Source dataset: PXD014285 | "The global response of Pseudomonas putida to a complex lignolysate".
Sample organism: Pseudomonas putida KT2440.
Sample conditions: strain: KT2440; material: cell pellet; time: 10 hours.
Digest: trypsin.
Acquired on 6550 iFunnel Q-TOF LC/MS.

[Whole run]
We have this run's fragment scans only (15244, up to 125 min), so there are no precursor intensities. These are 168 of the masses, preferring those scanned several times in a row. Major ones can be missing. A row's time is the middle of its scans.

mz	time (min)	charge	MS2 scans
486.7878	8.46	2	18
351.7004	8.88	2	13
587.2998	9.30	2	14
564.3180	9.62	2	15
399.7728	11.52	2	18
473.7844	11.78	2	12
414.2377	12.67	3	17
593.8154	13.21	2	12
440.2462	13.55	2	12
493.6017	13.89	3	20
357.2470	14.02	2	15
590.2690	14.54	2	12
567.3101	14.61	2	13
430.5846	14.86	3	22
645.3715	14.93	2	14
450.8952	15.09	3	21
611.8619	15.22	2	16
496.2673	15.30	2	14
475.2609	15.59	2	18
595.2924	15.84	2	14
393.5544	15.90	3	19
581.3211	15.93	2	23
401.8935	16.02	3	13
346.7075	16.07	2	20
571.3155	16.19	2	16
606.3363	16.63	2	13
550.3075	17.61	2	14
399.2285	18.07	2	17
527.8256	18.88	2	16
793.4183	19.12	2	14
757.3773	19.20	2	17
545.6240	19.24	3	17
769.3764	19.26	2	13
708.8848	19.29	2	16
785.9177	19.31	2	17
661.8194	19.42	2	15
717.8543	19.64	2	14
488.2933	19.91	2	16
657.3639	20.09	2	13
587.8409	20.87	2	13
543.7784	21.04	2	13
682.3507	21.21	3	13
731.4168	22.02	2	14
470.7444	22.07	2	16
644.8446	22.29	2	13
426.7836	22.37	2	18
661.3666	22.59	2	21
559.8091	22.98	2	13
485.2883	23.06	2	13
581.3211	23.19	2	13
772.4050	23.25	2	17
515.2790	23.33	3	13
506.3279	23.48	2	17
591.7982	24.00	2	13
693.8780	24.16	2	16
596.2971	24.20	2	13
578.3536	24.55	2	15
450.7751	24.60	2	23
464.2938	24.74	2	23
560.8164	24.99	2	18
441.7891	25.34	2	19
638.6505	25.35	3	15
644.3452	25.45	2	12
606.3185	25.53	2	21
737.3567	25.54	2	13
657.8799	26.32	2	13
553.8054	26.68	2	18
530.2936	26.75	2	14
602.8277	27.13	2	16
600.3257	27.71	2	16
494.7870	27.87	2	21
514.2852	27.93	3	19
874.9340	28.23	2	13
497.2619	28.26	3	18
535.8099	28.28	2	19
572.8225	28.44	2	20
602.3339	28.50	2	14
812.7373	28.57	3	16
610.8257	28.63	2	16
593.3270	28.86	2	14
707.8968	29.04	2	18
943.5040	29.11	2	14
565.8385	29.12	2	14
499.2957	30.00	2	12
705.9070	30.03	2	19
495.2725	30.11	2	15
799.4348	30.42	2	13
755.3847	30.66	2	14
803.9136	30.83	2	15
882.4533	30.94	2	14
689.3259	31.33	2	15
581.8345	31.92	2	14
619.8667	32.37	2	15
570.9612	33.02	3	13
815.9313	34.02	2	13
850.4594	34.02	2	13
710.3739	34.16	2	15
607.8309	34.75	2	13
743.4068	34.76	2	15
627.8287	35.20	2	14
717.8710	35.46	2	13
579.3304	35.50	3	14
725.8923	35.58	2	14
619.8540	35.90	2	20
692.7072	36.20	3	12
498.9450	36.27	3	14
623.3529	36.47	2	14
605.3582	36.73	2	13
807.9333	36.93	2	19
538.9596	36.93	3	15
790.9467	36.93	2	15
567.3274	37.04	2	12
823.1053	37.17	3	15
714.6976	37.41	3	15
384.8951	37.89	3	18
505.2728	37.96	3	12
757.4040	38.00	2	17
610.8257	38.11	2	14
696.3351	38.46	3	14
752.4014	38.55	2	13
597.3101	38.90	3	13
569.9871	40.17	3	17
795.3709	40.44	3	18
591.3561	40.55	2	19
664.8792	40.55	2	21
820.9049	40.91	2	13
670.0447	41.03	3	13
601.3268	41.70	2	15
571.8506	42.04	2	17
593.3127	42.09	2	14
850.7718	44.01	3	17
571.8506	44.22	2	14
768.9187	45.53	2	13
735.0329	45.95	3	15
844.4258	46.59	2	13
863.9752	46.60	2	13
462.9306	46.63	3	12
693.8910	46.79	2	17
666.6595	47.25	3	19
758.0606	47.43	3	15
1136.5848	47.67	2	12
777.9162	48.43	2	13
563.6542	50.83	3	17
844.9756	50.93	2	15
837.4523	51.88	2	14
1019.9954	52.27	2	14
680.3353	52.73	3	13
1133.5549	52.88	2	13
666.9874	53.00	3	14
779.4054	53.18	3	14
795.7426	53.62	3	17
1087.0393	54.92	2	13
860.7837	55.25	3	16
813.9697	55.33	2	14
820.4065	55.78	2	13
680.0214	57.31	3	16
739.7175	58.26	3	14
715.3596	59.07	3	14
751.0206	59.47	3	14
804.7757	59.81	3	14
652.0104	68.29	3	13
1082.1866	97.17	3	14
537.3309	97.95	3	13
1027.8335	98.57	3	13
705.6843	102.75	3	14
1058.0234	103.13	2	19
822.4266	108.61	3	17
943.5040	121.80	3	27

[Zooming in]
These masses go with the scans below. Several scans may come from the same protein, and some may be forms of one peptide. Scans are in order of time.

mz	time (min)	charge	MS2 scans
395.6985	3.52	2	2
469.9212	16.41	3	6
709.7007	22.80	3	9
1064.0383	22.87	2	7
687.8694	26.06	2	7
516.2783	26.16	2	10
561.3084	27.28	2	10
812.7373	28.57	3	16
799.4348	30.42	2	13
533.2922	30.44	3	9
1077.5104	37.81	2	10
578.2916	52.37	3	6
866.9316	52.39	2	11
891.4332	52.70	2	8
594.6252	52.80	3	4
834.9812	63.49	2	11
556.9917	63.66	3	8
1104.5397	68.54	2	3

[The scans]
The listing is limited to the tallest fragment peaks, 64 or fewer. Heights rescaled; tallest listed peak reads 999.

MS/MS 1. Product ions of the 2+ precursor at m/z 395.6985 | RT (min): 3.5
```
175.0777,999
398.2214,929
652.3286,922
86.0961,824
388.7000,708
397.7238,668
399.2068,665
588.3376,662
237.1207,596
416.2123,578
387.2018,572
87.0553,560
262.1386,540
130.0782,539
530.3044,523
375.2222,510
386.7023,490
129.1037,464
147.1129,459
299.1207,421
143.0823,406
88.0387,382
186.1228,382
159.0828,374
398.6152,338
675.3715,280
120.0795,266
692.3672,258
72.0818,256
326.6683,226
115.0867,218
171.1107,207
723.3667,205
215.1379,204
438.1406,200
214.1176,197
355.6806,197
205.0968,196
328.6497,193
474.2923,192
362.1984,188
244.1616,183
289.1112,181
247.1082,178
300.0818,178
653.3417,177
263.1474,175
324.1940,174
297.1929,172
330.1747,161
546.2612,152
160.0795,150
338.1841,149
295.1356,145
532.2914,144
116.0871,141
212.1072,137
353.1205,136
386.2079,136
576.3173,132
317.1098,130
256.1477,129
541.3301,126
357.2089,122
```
Assigned peaks: immonium L/I 86.0961 | y5+ 588.3376 | immonium N 87.0553 | y2+ 262.1386 | y3+ 375.2222 | prec-H2O++ 386.7023 | y1-H2O+ 129.1037 | y1+ 147.1129 | a1+ 88.0387 | y6+ 675.3715 | immonium V 72.0818 | y4+ 474.2923 | a3+ 289.1112 | b3-NH3+ 300.0818 | y6++ 338.1841 | b3+ 317.1098 | y3-H2O+ 357.2089
Leading candidate: DSNVLDK (prob. 99%)
From: ATP synthase subunit beta (atpD, Q88BX4)

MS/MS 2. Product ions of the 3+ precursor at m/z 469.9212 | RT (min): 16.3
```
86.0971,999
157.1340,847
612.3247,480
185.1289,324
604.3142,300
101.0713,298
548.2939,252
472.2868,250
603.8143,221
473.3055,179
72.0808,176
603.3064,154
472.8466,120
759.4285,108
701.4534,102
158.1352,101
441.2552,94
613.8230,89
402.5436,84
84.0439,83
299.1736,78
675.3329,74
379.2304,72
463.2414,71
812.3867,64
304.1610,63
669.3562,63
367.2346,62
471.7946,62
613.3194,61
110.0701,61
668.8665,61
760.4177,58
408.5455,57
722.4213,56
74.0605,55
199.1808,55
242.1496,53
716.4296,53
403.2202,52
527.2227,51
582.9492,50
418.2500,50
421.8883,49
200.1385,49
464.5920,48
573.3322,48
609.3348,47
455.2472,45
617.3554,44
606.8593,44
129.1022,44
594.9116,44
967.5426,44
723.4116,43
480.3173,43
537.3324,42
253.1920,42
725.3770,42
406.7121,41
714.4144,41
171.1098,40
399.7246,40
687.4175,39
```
Assigned peaks: immonium L/I 86.0971 | a2+ 157.1340 | y10++ 612.3247 | b2+ 185.1289 | y10-NH3++ isotope 604.3142 | immonium Q 101.0713 | y9++ 548.2939 | y10-NH3++ 603.8143 | a2+ isotope 158.1352 | immonium E-H2O 84.0439 | LQG internal 299.1736 | y5+ 675.3329 | y7++ 463.2414 | y6+ 812.3867 | y2+ 304.1610 | immonium H 110.0701 | y11++ 668.8665 | LQ internal 242.1496
Leading candidate: ALQGLLHEEIER (prob. 99%)
From: Methyltransferase domain-containing protein (PP_3777, Q88GE7)

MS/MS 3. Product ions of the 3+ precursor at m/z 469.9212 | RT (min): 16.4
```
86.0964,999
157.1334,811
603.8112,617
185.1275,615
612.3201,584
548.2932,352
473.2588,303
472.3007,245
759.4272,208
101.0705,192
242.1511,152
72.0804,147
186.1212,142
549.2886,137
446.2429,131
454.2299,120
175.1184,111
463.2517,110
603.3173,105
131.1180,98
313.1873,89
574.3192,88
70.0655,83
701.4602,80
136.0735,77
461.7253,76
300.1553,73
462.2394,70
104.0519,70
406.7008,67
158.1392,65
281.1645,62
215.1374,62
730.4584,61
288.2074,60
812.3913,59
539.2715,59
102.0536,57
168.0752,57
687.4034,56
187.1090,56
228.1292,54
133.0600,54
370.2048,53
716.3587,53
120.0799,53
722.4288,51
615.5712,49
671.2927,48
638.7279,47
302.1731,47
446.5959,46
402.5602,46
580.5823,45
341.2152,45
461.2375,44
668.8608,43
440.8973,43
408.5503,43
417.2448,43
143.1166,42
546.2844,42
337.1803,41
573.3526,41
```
The same precursor as scan 2 and at about the same time. The peaks in common include that scan's b2+, y6+, y9++, y10++ and y11++.
Assigned peaks: immonium L/I 86.0964 | a2+ 157.1334 | y10-NH3++ 603.8112 | b2+ 185.1275 | y10++ 612.3201 | y9++ 548.2932 | immonium Q 101.0705 | LQ internal 242.1511 | y11+++ 446.2429 | y7-H2O++ 454.2299 | y1+ 175.1184 | y10-H2O++ 603.3173 | b3+ 313.1873 | y6++ 406.7008 | y6+ 812.3913 | immonium E 102.0536 | b4+ 370.2048 | y11++ 668.8608 | y10+++ 408.5503 | y3+ 417.2448 | y4+ 546.2844
Leading candidate: ALQGLLHEEIER (prob. 99%)
From: Methyltransferase domain-containing protein (PP_3777, Q88GE7)

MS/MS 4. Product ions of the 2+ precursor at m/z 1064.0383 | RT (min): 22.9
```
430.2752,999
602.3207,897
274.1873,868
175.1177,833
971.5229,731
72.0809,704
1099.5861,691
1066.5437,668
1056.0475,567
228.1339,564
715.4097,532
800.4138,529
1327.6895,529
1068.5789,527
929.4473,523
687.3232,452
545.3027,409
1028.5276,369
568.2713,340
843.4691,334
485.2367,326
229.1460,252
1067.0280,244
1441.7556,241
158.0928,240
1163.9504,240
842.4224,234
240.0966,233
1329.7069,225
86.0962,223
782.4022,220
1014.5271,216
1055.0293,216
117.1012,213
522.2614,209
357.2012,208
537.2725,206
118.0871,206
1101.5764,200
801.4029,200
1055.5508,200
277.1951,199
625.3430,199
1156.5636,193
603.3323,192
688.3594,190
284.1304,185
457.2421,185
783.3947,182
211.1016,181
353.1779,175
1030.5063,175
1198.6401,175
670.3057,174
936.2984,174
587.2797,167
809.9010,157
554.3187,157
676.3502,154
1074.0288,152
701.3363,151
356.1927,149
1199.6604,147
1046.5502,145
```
Assigned peaks: y4+ 430.2752 | y6+ 602.3207 | y2+ 274.1873 | y1+ 175.1177 | y9+ 971.5229 | immonium V 72.0809 | y10+ 1099.5861 | b2+ 228.1339 | y7+ 715.4097 | b8+ 800.4138 | y12+ 1327.6895 | b9+ 929.4473 | b7+ 687.3232 | y5+ 545.3027 | b10+ 1028.5276 | b6-H2O+ 568.2713 | y8+ 843.4691 | b5+ 485.2367 | y1-NH3+ 158.0928 | immonium L/I 86.0962 | b8-H2O+ 782.4022 | y19++ 1014.5271 | prec-H2O++ 1055.0293 | prec-NH3++ 1055.5508 | b11+ 1156.5636 | a5+ 457.2421 | b8-NH3+ 783.3947 | y11+ 1198.6401 | b7-NH3+ 670.3057 | b4+ 356.1927
Leading candidate: VQGAETTLEVQQQLGDGVVR (prob. 90%)
From: ATP synthase subunit beta (atpD, Q88BX4)

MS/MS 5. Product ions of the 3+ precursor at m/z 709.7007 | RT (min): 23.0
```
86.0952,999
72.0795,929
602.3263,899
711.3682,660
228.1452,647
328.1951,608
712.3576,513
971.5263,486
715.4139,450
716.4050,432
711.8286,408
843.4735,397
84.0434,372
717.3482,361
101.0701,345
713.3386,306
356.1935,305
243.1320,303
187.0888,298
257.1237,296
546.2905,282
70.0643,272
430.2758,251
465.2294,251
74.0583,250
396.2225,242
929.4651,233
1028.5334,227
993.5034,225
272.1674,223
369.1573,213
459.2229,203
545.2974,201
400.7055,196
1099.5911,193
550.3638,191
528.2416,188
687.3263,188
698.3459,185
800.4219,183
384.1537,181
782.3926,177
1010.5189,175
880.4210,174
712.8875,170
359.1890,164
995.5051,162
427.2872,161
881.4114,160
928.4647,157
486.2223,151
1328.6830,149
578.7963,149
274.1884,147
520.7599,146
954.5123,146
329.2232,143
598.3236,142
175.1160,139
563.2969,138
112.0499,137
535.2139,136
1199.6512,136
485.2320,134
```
The same neutral mass as scan 4, at another charge and at about the same time. The peaks in common include scan 4's y2+, y4+, y5+, y6+, y7+, y8+, y9+ and y10+.
Assigned peaks: immonium L/I 86.0952 | immonium V 72.0795 | y6+ 602.3263 | y9+ 971.5263 | y7+ 715.4139 | y8+ 843.4735 | immonium E-H2O 84.0434 | immonium Q 101.0701 | b4+ 356.1935 | QGA internal 257.1237 | y4+ 430.2758 | b9+ 929.4651 | b10+ 1028.5334 | y5+ 545.2974 | y10+ 1099.5911 | b7+ 687.3263 | b8+ 800.4219 | b8-H2O+ 782.3926 | b10-H2O+ 1010.5189 | y2+ 274.1884 | y9-NH3+ 954.5123 | y1+ 175.1160 | b5+ 485.2320
Leading candidate: VQGAETTLEVQQQLGDGVVR (prob. 99%)
From: ATP synthase subunit beta (atpD, Q88BX4)

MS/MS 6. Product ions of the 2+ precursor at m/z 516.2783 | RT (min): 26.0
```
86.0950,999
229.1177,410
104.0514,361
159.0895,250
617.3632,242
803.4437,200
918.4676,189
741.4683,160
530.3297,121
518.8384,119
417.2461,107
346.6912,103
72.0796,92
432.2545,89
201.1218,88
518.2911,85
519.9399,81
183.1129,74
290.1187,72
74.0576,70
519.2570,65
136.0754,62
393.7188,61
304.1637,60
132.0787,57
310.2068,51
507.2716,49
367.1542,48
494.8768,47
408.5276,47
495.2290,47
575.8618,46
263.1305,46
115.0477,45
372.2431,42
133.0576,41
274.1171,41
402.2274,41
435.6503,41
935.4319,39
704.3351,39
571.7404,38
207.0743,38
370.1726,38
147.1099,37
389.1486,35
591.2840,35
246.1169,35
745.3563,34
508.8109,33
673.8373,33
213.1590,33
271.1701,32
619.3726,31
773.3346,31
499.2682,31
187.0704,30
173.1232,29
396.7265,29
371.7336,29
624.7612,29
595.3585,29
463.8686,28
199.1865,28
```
Assigned peaks: immonium L/I 86.0950 | b2+ 229.1177 | immonium W 159.0895 | y5+ 617.3632 | y6+ 803.4437 | y7+ 918.4676 | y4+ 530.3297 | y3+ 417.2461 | a2+ 201.1218 | y2+ 304.1637 | prec-H2O++ 507.2716 | WS internal 274.1171 | y6++ 402.2274 | DWS internal 389.1486
Leading candidate: IDWSLLER (prob. 99%)
From: Methyltransferase domain-containing protein (PP_3777, Q88GE7)

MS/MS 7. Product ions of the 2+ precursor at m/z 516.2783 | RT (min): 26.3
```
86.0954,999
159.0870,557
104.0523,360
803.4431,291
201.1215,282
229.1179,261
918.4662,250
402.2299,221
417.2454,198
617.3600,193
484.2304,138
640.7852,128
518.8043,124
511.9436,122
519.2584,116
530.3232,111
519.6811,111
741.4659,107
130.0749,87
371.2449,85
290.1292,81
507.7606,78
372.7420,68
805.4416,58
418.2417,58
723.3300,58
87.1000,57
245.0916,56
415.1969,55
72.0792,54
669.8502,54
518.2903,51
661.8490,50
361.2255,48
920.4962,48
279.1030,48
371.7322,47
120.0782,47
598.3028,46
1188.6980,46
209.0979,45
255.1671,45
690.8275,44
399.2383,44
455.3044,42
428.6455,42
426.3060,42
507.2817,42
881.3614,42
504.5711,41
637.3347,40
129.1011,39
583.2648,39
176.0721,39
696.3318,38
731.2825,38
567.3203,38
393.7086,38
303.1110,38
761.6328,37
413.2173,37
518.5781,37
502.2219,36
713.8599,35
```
The same precursor as scan 6 and at about the same time. Recurring here: that scan's b2+, y3+, y4+, y5+, y6+ and y7+.
Assigned peaks: immonium L/I 86.0954 | y6+ 803.4431 | a2+ 201.1215 | b2+ 229.1179 | y7+ 918.4662 | y3+ 417.2454 | y5+ 617.3600 | y4+ 530.3232 | prec-NH3++ 507.7606 | immonium L/I isotope 87.1000 | b3+ 415.1969 | y3-H2O+ 399.2383 | y6-NH3++ 393.7086
Leading candidate: IDWSLLER (prob. 99%)
From: Methyltransferase domain-containing protein (PP_3777, Q88GE7)

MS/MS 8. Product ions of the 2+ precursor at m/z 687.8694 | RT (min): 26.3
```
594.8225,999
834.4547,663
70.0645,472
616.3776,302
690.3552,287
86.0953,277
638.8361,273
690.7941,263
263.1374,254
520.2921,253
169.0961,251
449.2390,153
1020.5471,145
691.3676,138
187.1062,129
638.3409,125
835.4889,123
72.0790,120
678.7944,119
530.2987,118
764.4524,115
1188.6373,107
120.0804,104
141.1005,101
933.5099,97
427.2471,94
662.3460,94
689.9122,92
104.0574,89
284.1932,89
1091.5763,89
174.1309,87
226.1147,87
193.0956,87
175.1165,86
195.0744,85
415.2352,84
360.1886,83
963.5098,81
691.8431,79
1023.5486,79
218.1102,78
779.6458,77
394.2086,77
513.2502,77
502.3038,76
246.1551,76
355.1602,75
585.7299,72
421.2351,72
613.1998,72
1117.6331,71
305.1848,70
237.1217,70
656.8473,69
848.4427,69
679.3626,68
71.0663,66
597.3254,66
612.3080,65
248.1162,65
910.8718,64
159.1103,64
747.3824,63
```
Assigned peaks: y12++ 594.8225 | immonium P 70.0645 | y6+ 616.3776 | immonium L/I 86.0953 | b2-H2O+ 169.0961 | y10+ 1020.5471 | b2+ 187.1062 | y13++ 638.3409 | immonium V 72.0790 | y12+ 1188.6373 | immonium F 120.0804 | y11+ 1091.5763 | y1+ 175.1165 | y9+ 963.5098 | b5-H2O+ 394.2086 | y2+ 246.1551 | PAGE internal 355.1602 | prec-NH3++ 679.3626 | immonium P isotope 71.0663 | b7+ 612.3080 | a2+ 159.1103
Leading candidate: VSPAGEAFGSLIAR (prob. 99%)
From: Methyltransferase domain-containing protein (PP_3777, Q88GE7)

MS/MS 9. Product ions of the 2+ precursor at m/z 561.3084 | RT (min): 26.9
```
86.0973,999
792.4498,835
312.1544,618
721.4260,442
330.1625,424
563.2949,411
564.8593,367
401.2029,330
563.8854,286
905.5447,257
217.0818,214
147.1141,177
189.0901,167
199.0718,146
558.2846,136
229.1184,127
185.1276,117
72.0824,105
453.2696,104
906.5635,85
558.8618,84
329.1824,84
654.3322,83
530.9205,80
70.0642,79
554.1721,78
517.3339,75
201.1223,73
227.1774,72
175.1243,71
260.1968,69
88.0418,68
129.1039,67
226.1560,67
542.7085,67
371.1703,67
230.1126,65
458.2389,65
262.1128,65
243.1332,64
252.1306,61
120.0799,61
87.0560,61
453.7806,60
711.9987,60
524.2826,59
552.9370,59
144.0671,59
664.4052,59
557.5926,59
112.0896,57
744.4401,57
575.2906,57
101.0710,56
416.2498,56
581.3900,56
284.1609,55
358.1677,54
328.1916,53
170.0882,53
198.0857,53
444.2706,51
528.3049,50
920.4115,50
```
Assigned peaks: immonium L/I 86.0973 | y8+ 792.4498 | b3-H2O+ 312.1544 | y7+ 721.4260 | b3+ 330.1625 | b4+ 401.2029 | y9+ 905.5447 | b2+ 217.0818 | y1+ 147.1141 | a2+ 189.0901 | b2-H2O+ 199.0718 | IA internal 185.1276 | y9++ 453.2696 | y5+ 517.3339 | IL internal 227.1774 | y2+ 260.1968 | y1-H2O+ 129.1039 | immonium F 120.0799 | y6+ 664.4052 | y9-H2O++ 444.2706
Leading candidate: DTIAGFSGILK (prob. 99%)
From: ATP synthase subunit beta (atpD, Q88BX4)

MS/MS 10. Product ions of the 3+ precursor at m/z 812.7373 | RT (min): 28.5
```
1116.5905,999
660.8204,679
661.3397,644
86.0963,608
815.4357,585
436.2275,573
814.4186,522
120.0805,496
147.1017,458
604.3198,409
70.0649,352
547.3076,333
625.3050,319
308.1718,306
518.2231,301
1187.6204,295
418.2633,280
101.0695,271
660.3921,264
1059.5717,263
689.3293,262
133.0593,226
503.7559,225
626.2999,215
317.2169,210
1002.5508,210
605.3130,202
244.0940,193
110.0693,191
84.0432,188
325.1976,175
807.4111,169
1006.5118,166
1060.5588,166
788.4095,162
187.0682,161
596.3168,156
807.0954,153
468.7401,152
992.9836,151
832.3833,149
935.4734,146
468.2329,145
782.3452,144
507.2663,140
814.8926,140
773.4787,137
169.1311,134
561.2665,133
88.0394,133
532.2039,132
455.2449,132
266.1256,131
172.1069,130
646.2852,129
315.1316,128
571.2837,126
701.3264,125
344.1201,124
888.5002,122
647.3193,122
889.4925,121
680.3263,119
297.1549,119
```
Assigned peaks: y11+ 1116.5905 | b13++ 660.8204 | immonium L/I 86.0963 | b4+ 436.2275 | immonium F 120.0805 | b6+ 604.3198 | immonium P 70.0649 | y5+ 547.3076 | b12++ 625.3050 | b3+ 308.1718 | PSFAD internal 518.2231 | y12+ 1187.6204 | y4+ 418.2633 | immonium Q 101.0695 | y6+ 660.3921 | y10+ 1059.5717 | b14++ 689.3293 | b10++ 503.7559 | y3+ 317.2169 | y9+ 1002.5508 | DQ internal 244.0940 | immonium H 110.0693 | immonium E-H2O 84.0432 | b10+ 1006.5118 | b8+ 788.4095 | b17++ 832.3833 | b9+ 935.4734 | b9++ 468.2329 | y7+ 773.4787 | b11++ 561.2665 | immonium D 88.0394 | HQ internal 266.1256 | PSFADQ internal 646.2852 | ADQ internal 315.1316 | PAPSFA internal 571.2837 | GGND internal 344.1201 | y8+ 888.5002 | b14-H2O++ 680.3263 | QPA internal 297.1549
Leading candidate: GIHQPAPSFADQAGGNDLLETGIK (prob. 99%)
From: ATP synthase subunit beta (atpD, Q88BX4)

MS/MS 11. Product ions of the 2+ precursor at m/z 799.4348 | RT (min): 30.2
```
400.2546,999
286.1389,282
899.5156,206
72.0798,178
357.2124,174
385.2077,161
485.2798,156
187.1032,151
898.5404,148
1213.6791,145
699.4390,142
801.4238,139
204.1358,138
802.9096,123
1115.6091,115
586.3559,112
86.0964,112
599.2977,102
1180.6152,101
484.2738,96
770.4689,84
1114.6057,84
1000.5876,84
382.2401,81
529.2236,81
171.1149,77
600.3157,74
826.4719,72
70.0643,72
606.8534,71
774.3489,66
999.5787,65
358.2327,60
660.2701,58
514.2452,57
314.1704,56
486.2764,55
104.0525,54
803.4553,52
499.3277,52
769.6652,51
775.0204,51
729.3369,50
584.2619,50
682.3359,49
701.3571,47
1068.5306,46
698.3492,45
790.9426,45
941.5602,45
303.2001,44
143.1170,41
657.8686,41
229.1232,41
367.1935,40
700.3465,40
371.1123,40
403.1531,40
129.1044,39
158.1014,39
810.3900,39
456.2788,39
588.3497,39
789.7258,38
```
Assigned peaks: y4+ 400.2546 | b3+ 286.1389 | immonium V 72.0798 | a4+ 357.2124 | b4+ 385.2077 | y10+ 898.5404 | y13+ 1213.6791 | y7+ 699.4390 | y2+ 204.1358 | y12+ isotope 1115.6091 | y6+ 586.3559 | immonium L/I 86.0964 | b6+ 599.2977 | b13-H2O+ 1180.6152 | b5+ 484.2738 | y8+ 770.4689 | y12+ 1114.6057 | b2+ 171.1149 | immonium P 70.0643 | y11+ 999.5787 | DVV internal 314.1704 | y5+ 499.3277 | b7-H2O+ 682.3359 | prec-NH3++ 790.9426 | y3+ 303.2001 | a2+ 143.1170 | b4-H2O+ 367.1935 | b7+ 700.3465 | b9-H2O+ 810.3900 | a5+ 456.2788
Leading candidate: GLDVVDTGAAISVPVGK (prob. 99%)
From: ATP synthase subunit beta (atpD, Q88BX4)

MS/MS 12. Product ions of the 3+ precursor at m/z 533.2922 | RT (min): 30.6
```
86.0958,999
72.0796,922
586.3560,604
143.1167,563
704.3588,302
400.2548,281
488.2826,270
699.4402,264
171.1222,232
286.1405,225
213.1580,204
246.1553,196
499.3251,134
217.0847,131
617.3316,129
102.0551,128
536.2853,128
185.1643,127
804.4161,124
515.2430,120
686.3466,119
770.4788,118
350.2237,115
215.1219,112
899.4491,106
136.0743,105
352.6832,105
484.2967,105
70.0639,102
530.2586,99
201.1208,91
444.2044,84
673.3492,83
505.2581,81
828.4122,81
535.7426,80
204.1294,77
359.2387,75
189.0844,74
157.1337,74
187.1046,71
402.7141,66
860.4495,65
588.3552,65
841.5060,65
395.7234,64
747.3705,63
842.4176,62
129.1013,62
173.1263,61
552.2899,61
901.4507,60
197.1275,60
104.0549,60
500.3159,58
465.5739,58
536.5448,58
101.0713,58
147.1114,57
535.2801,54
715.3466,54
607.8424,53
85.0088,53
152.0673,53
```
The same neutral mass as scan 11, at another charge and at about the same time. The peaks in common include scan 11's b3+, y4+, y5+, y6+, y7+ and y8+.
Assigned peaks: immonium L/I 86.0958 | immonium V 72.0796 | y6+ 586.3560 | a2+ 143.1167 | y4+ 400.2548 | y7+ 699.4402 | b3+ 286.1405 | y5+ 499.3251 | y8+ 770.4788 | y7++ 350.2237 | b10+ 899.4491 | immonium P 70.0639 | b9+ 828.4122 | y2-NH3+ 187.1046 | y9+ 841.5060 | y1-H2O+ 129.1013 | VP internal 197.1275 | y1+ 147.1114
Leading candidate: GLDVVDTGAAISVPVGK (prob. 95%)
From: ATP synthase subunit beta (atpD, Q88BX4)

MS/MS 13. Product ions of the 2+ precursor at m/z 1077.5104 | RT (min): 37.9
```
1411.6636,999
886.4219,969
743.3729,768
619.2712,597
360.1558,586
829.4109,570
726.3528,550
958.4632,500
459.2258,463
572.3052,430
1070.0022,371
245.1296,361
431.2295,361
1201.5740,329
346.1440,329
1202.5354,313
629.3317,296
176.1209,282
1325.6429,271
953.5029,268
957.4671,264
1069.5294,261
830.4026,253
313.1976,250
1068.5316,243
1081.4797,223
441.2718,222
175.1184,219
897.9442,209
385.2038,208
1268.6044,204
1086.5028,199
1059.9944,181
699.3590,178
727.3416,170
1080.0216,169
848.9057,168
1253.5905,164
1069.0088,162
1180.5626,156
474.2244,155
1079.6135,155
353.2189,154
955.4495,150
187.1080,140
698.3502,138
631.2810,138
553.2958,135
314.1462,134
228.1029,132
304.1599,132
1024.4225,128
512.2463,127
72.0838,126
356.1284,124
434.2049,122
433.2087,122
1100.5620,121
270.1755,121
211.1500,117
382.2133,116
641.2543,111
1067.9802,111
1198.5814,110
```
Assigned peaks: y13+ 1411.6636 | y8+ 886.4219 | b7+ 743.3729 | y5+ 619.2712 | b3+ 360.1558 | y7+ 829.4109 | b7-NH3+ 726.3528 | b4+ 459.2258 | b5+ 572.3052 | b2+ 245.1296 | a4+ 431.2295 | MDV internal 346.1440 | b6+ 629.3317 | b13+ 1325.6429 | b9+ 953.5029 | y9+ 957.4671 | b10+ isotope 1069.5294 | b10+ 1068.5316 | y1+ 175.1184 | y17++ 897.9442 | DVLG internal 385.2038 | b12+ 1268.6044 | y10+ 1086.5028 | prec-NH3++ 1069.0088 | b11-NH3+ 1180.5626 | y18++ 955.4495 | y2+ 304.1599 | immonium V 72.0838 | y3+ 433.2087
Leading candidate: IMDVLGNPIDEAGPIGEEER (prob. 99%)
From: ATP synthase subunit beta (atpD, Q88BX4)

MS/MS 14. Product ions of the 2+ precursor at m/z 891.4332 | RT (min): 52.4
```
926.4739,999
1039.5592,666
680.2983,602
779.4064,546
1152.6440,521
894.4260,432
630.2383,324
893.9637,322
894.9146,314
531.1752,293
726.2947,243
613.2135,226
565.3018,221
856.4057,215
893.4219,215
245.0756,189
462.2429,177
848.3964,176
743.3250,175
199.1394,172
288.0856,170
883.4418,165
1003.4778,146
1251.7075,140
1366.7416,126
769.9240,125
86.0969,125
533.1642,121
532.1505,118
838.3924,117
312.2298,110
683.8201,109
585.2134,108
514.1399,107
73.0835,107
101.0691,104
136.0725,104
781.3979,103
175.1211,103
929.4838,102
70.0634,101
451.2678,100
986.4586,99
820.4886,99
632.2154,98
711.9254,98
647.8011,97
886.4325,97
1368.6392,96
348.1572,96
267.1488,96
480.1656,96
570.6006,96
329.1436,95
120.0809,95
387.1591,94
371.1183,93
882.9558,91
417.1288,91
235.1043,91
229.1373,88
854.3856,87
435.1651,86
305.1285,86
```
Assigned peaks: y7+ 926.4739 | y8+ 1039.5592 | y6+ 779.4064 | y9+ 1152.6440 | b6+ 630.2383 | b5+ 531.1752 | b7-NH3+ 726.2947 | b6-NH3+ 613.2135 | b8+ 856.4057 | b2+ 245.0756 | b7+ 743.3250 | b9+ 1003.4778 | y10+ 1251.7075 | y11+ 1366.7416 | immonium L/I 86.0969 | b8-H2O+ 838.3924 | b5-NH3+ 514.1399 | y1+ 175.1211 | y3+ 451.2678 | b9-NH3+ 986.4586 | NDV internal 329.1436 | immonium F 120.0809
Leading candidate: DEGNDVLLFVDNIYR (prob. 99%)
From: ATP synthase subunit beta (atpD, Q88BX4)

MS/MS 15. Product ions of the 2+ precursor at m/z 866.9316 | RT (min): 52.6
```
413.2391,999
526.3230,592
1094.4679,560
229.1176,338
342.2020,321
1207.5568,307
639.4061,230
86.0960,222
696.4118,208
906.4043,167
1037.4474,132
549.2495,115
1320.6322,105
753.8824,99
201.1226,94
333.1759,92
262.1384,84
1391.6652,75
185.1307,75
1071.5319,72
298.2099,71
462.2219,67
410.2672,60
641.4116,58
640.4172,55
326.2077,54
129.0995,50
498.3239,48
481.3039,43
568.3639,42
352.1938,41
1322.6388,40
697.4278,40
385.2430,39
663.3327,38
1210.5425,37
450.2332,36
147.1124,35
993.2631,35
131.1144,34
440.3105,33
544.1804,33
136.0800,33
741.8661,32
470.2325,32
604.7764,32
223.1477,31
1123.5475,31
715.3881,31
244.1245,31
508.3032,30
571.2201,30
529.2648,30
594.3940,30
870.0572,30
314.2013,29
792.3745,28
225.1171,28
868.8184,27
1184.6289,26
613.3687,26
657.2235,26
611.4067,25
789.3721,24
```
Assigned peaks: b4+ 413.2391 | b5+ 526.3230 | y10+ 1094.4679 | b2+ 229.1176 | b3+ 342.2020 | y11+ 1207.5568 | b6+ 639.4061 | immonium L/I 86.0960 | y8+ 906.4043 | y9+ 1037.4474 | y5+ 549.2495 | y12+ 1320.6322 | a2+ 201.1226 | y3+ 333.1759 | y2+ 262.1384 | y13+ 1391.6652 | b10+ 1071.5319 | IIA internal 298.2099 | y4+ 462.2219 | a5+ 498.3239 | a4+ 385.2430 | y1+ 147.1124 | b11+ 1184.6289
Leading candidate: DIIAILGMDELSEADK (prob. 99%)
From: ATP synthase subunit beta (atpD, Q88BX4)

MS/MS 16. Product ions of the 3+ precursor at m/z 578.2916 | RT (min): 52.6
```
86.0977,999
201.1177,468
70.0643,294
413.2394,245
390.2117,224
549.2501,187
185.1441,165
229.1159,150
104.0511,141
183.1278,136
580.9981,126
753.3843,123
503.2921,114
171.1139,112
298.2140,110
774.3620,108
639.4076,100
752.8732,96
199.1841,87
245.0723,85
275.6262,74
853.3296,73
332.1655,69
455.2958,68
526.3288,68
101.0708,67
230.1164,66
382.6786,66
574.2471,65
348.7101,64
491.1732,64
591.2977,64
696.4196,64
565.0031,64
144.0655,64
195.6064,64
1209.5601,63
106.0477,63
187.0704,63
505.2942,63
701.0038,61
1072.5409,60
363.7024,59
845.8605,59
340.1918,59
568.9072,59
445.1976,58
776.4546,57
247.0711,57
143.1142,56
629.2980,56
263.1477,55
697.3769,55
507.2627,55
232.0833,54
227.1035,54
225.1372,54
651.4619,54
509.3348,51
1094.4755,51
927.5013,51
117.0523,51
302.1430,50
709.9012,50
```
Same neutral mass as scan 15, at another charge and at about the same time. Shared peaks include that scan's b2+, b4+, b5+, b6+, y5+ and y10+.
Assigned peaks: immonium L/I 86.0977 | b4+ 413.2394 | y5+ 549.2501 | b2+ 229.1159 | immonium M 104.0511 | IIA internal 298.2140 | y7-NH3+ 774.3620 | b6+ 639.4076 | y14++ 752.8732 | b5+ 526.3288 | b7+ 696.4196 | y4-NH3+ 445.1976 | y10+ 1094.4755
Leading candidate: DIIAILGMDELSEADK (prob. 90%)
From: ATP synthase subunit beta (atpD, Q88BX4)

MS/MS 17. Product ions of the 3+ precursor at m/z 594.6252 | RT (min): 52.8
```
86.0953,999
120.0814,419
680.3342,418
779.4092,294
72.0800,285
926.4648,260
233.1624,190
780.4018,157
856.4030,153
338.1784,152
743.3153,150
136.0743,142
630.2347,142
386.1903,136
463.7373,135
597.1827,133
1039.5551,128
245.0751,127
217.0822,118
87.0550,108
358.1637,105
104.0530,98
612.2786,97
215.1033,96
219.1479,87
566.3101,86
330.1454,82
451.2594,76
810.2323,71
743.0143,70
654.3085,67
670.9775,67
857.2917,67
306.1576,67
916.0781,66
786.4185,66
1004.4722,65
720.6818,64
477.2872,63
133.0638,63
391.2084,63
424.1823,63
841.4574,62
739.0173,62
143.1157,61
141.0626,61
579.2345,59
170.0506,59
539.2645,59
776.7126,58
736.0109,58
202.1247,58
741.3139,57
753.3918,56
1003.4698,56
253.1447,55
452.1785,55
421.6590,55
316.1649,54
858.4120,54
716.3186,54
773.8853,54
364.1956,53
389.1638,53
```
Same neutral mass as scan 14, in a different charge state and at about the same time. The peaks in common include scan 14's b6+, b7+, b8+, b9+, y3+, y6+, y7+ and y8+.
Assigned peaks: immonium L/I 86.0953 | immonium F 120.0814 | y5+ 680.3342 | y6+ 779.4092 | immonium V 72.0800 | y7+ 926.4648 | b8+ 856.4030 | y2+ 338.1784 | b7+ 743.3153 | immonium Y 136.0743 | b6+ 630.2347 | y7++ 463.7373 | y8+ 1039.5551 | b2+ 245.0751 | a2+ 217.0822 | immonium N 87.0550 | DV internal 215.1033 | y3+ 451.2594 | b9+ isotope 1004.4722 | b9+ 1003.4698
Leading candidate: DEGNDVLLFVDNIYR (prob. 99%)
From: ATP synthase subunit beta (atpD, Q88BX4)

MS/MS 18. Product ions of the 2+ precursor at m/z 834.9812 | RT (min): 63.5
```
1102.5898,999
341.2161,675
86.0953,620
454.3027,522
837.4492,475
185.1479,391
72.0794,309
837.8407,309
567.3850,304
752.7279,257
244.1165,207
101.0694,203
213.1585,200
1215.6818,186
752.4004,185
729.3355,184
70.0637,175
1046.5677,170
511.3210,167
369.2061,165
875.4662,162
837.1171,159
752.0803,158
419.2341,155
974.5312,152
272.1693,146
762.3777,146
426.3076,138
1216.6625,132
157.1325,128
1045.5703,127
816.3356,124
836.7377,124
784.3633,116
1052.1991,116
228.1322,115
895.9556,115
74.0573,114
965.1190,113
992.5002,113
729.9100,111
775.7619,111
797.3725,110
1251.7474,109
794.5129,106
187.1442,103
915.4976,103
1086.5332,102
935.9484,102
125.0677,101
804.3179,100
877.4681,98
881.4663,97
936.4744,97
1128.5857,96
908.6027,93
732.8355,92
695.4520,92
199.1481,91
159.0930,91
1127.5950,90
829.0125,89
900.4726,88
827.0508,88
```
Assigned peaks: y10+ 1102.5898 | b3+ 341.2161 | immonium L/I 86.0953 | b4+ 454.3027 | immonium V 72.0794 | b5+ 567.3850 | immonium Q 101.0694 | b2+ 213.1585 | y11+ 1215.6818 | immonium P 70.0637 | y7+ 875.4662 | y3+ 419.2341 | y8+ 974.5312 | y2+ 272.1693 | y6+ 762.3777 | a4+ 426.3076 | y9+ 1045.5703 | VQ internal 228.1322 | b8+ 794.5129 | b7+ 695.4520
Leading candidate: IVQIIGAVIDVEFPR (prob. 99%)
From: ATP synthase subunit beta (atpD, Q88BX4)

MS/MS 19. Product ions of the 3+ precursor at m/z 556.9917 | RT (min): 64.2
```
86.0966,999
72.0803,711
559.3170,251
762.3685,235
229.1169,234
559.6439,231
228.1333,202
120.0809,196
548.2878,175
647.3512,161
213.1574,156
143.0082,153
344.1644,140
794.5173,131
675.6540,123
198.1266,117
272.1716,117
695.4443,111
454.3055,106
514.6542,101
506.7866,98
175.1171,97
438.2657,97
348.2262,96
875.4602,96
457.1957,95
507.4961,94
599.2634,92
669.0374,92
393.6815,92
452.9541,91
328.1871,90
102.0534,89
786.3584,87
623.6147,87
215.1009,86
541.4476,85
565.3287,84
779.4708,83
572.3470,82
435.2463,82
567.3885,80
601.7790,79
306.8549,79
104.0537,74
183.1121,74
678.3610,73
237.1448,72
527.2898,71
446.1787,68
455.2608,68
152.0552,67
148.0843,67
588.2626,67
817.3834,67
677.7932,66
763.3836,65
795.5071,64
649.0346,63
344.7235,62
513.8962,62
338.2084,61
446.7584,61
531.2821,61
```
Same neutral mass as scan 18, at another charge. Shared peaks include scan 18's b2+, b4+, b5+, b7+, b8+, y2+, y6+ and y7+.
Assigned peaks: immonium L/I 86.0966 | immonium V 72.0803 | y6+ 762.3685 | ID internal 229.1169 | VQ internal 228.1333 | immonium F 120.0809 | y4+ 548.2878 | y5+ 647.3512 | b2+ 213.1574 | b8+ 794.5173 | y2+ 272.1716 | b7+ 695.4443 | b4+ 454.3055 | y1+ 175.1171 | y7+ 875.4602 | VID internal 328.1871 | immonium E 102.0534 | DV internal 215.1009 | b5+ 567.3885
Leading candidate: IVQIIGAVIDVEFPR (prob. 99%)
From: ATP synthase subunit beta (atpD, Q88BX4)

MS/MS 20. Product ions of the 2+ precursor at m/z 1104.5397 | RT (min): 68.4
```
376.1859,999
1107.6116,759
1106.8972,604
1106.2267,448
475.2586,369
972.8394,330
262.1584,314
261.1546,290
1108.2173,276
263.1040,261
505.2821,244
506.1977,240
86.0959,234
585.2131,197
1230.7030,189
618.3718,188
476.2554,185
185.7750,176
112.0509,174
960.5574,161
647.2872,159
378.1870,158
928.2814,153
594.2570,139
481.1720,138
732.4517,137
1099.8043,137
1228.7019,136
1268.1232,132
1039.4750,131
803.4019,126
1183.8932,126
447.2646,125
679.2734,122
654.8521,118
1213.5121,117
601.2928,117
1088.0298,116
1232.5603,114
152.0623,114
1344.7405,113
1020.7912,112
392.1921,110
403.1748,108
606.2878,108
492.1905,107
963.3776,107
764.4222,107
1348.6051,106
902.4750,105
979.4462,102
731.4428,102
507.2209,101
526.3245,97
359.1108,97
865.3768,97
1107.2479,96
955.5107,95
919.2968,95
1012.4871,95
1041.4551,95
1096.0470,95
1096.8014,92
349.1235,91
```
Assigned peaks: b3+ 376.1859 | b4+ 475.2586 | y3+ 261.1546 | b2+ 263.1040 | y5+ 505.2821 | immonium L/I 86.0959 | y6+ 618.3718 | y12+ 1228.7019 | y4+ 392.1921 | b5+ 606.2878 | b13+ 1348.6051 | y7+ 731.4428 | b8+ 865.3768 | prec-NH3++ 1096.0470
Leading candidate: DFIVMSGDDPTAVELILMGGK (prob. 99%)
From: 4-hydroxy-tetrahydrodipicolinate synthase (dapA, Q88NH2)

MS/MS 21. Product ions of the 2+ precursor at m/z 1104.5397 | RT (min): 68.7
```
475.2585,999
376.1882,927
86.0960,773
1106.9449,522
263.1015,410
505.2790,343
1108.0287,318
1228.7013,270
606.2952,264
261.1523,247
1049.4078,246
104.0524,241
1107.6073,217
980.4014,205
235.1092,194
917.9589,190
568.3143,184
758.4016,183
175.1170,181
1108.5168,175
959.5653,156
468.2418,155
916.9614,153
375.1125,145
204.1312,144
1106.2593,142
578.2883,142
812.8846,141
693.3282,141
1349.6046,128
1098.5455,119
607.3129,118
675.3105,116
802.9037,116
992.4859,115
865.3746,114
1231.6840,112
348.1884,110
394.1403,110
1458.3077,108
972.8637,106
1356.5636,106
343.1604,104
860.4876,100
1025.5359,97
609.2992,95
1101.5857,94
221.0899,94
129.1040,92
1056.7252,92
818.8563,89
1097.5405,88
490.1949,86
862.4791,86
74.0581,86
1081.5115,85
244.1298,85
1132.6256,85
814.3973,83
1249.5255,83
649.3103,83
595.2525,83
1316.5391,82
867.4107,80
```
The same precursor as scan 20 and at about the same time. Recurring here: scan 20's b2+, b3+, b4+, b5+, b8+, y3+, y5+ and y12+.
Assigned peaks: b4+ 475.2585 | b3+ 376.1882 | immonium L/I 86.0960 | b2+ 263.1015 | y5+ 505.2790 | y12+ 1228.7013 | b5+ 606.2952 | y3+ 261.1523 | immonium M 104.0524 | b9+ 980.4014 | a2+ 235.1092 | y15++ 758.4016 | y9+ 959.5653 | y18++ 916.9614 | SGDD internal 375.1125 | y2+ 204.1312 | b6+ 693.3282 | b6-H2O+ 675.3105 | b8+ 865.3746 | a3+ 348.1884 | y8+ 860.4876 | y3-NH3+ 244.1298 | b12+ 1249.5255 | y17++ 867.4107
Leading candidate: DFIVMSGDDPTAVELILMGGK (prob. 99%)
From: 4-hydroxy-tetrahydrodipicolinate synthase (dapA, Q88NH2)

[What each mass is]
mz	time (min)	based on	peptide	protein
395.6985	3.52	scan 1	DSNVLDK	atpD
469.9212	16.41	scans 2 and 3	ALQGLLHEEIER	Methyltransferase domain-containing protein (Q88GE7)
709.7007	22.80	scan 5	VQGAETTLEVQQQLGDGVVR	atpD
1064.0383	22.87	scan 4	VQGAETTLEVQQQLGDGVVR	atpD
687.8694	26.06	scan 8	VSPAGEAFGSLIAR	Methyltransferase domain-containing protein (Q88GE7)
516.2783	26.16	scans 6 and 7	IDWSLLER	Methyltransferase domain-containing protein (Q88GE7)
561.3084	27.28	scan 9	DTIAGFSGILK	atpD
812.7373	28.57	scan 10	GIHQPAPSFADQAGGNDLLETGIK	atpD
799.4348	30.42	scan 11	GLDVVDTGAAISVPVGK	atpD
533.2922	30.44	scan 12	GLDVVDTGAAISVPVGK	atpD
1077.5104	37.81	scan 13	IMDVLGNPIDEAGPIGEEER	atpD
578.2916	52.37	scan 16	DIIAILGMDELSEADK	atpD
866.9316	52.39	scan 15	DIIAILGMDELSEADK	atpD
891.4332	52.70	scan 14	DEGNDVLLFVDNIYR	atpD
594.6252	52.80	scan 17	DEGNDVLLFVDNIYR	atpD
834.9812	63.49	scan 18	IVQIIGAVIDVEFPR	atpD
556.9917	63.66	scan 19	IVQIIGAVIDVEFPR	atpD
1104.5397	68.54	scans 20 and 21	DFIVMSGDDPTAVELILMGGK	dapA

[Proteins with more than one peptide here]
- Scans 1, 4, 5, 9, 10, 11, 12, 13, 14, 15, 16, 17, 18 and 19: 9 peptides of ATP synthase subunit beta (atpD, Q88BX4). These scans cover residues 6-20, 32-51, 64-80, 86-105, 107-130, 194-200, 231-245, 371-386 and 421-431 of its 458 residues.
- Scans 2, 3, 6, 7 and 8: 3 peptides of Methyltransferase domain-containing protein (PP_3777, Q88GE7). These scans cover residues 38-51, 214-221 and 235-246 of its 279 residues.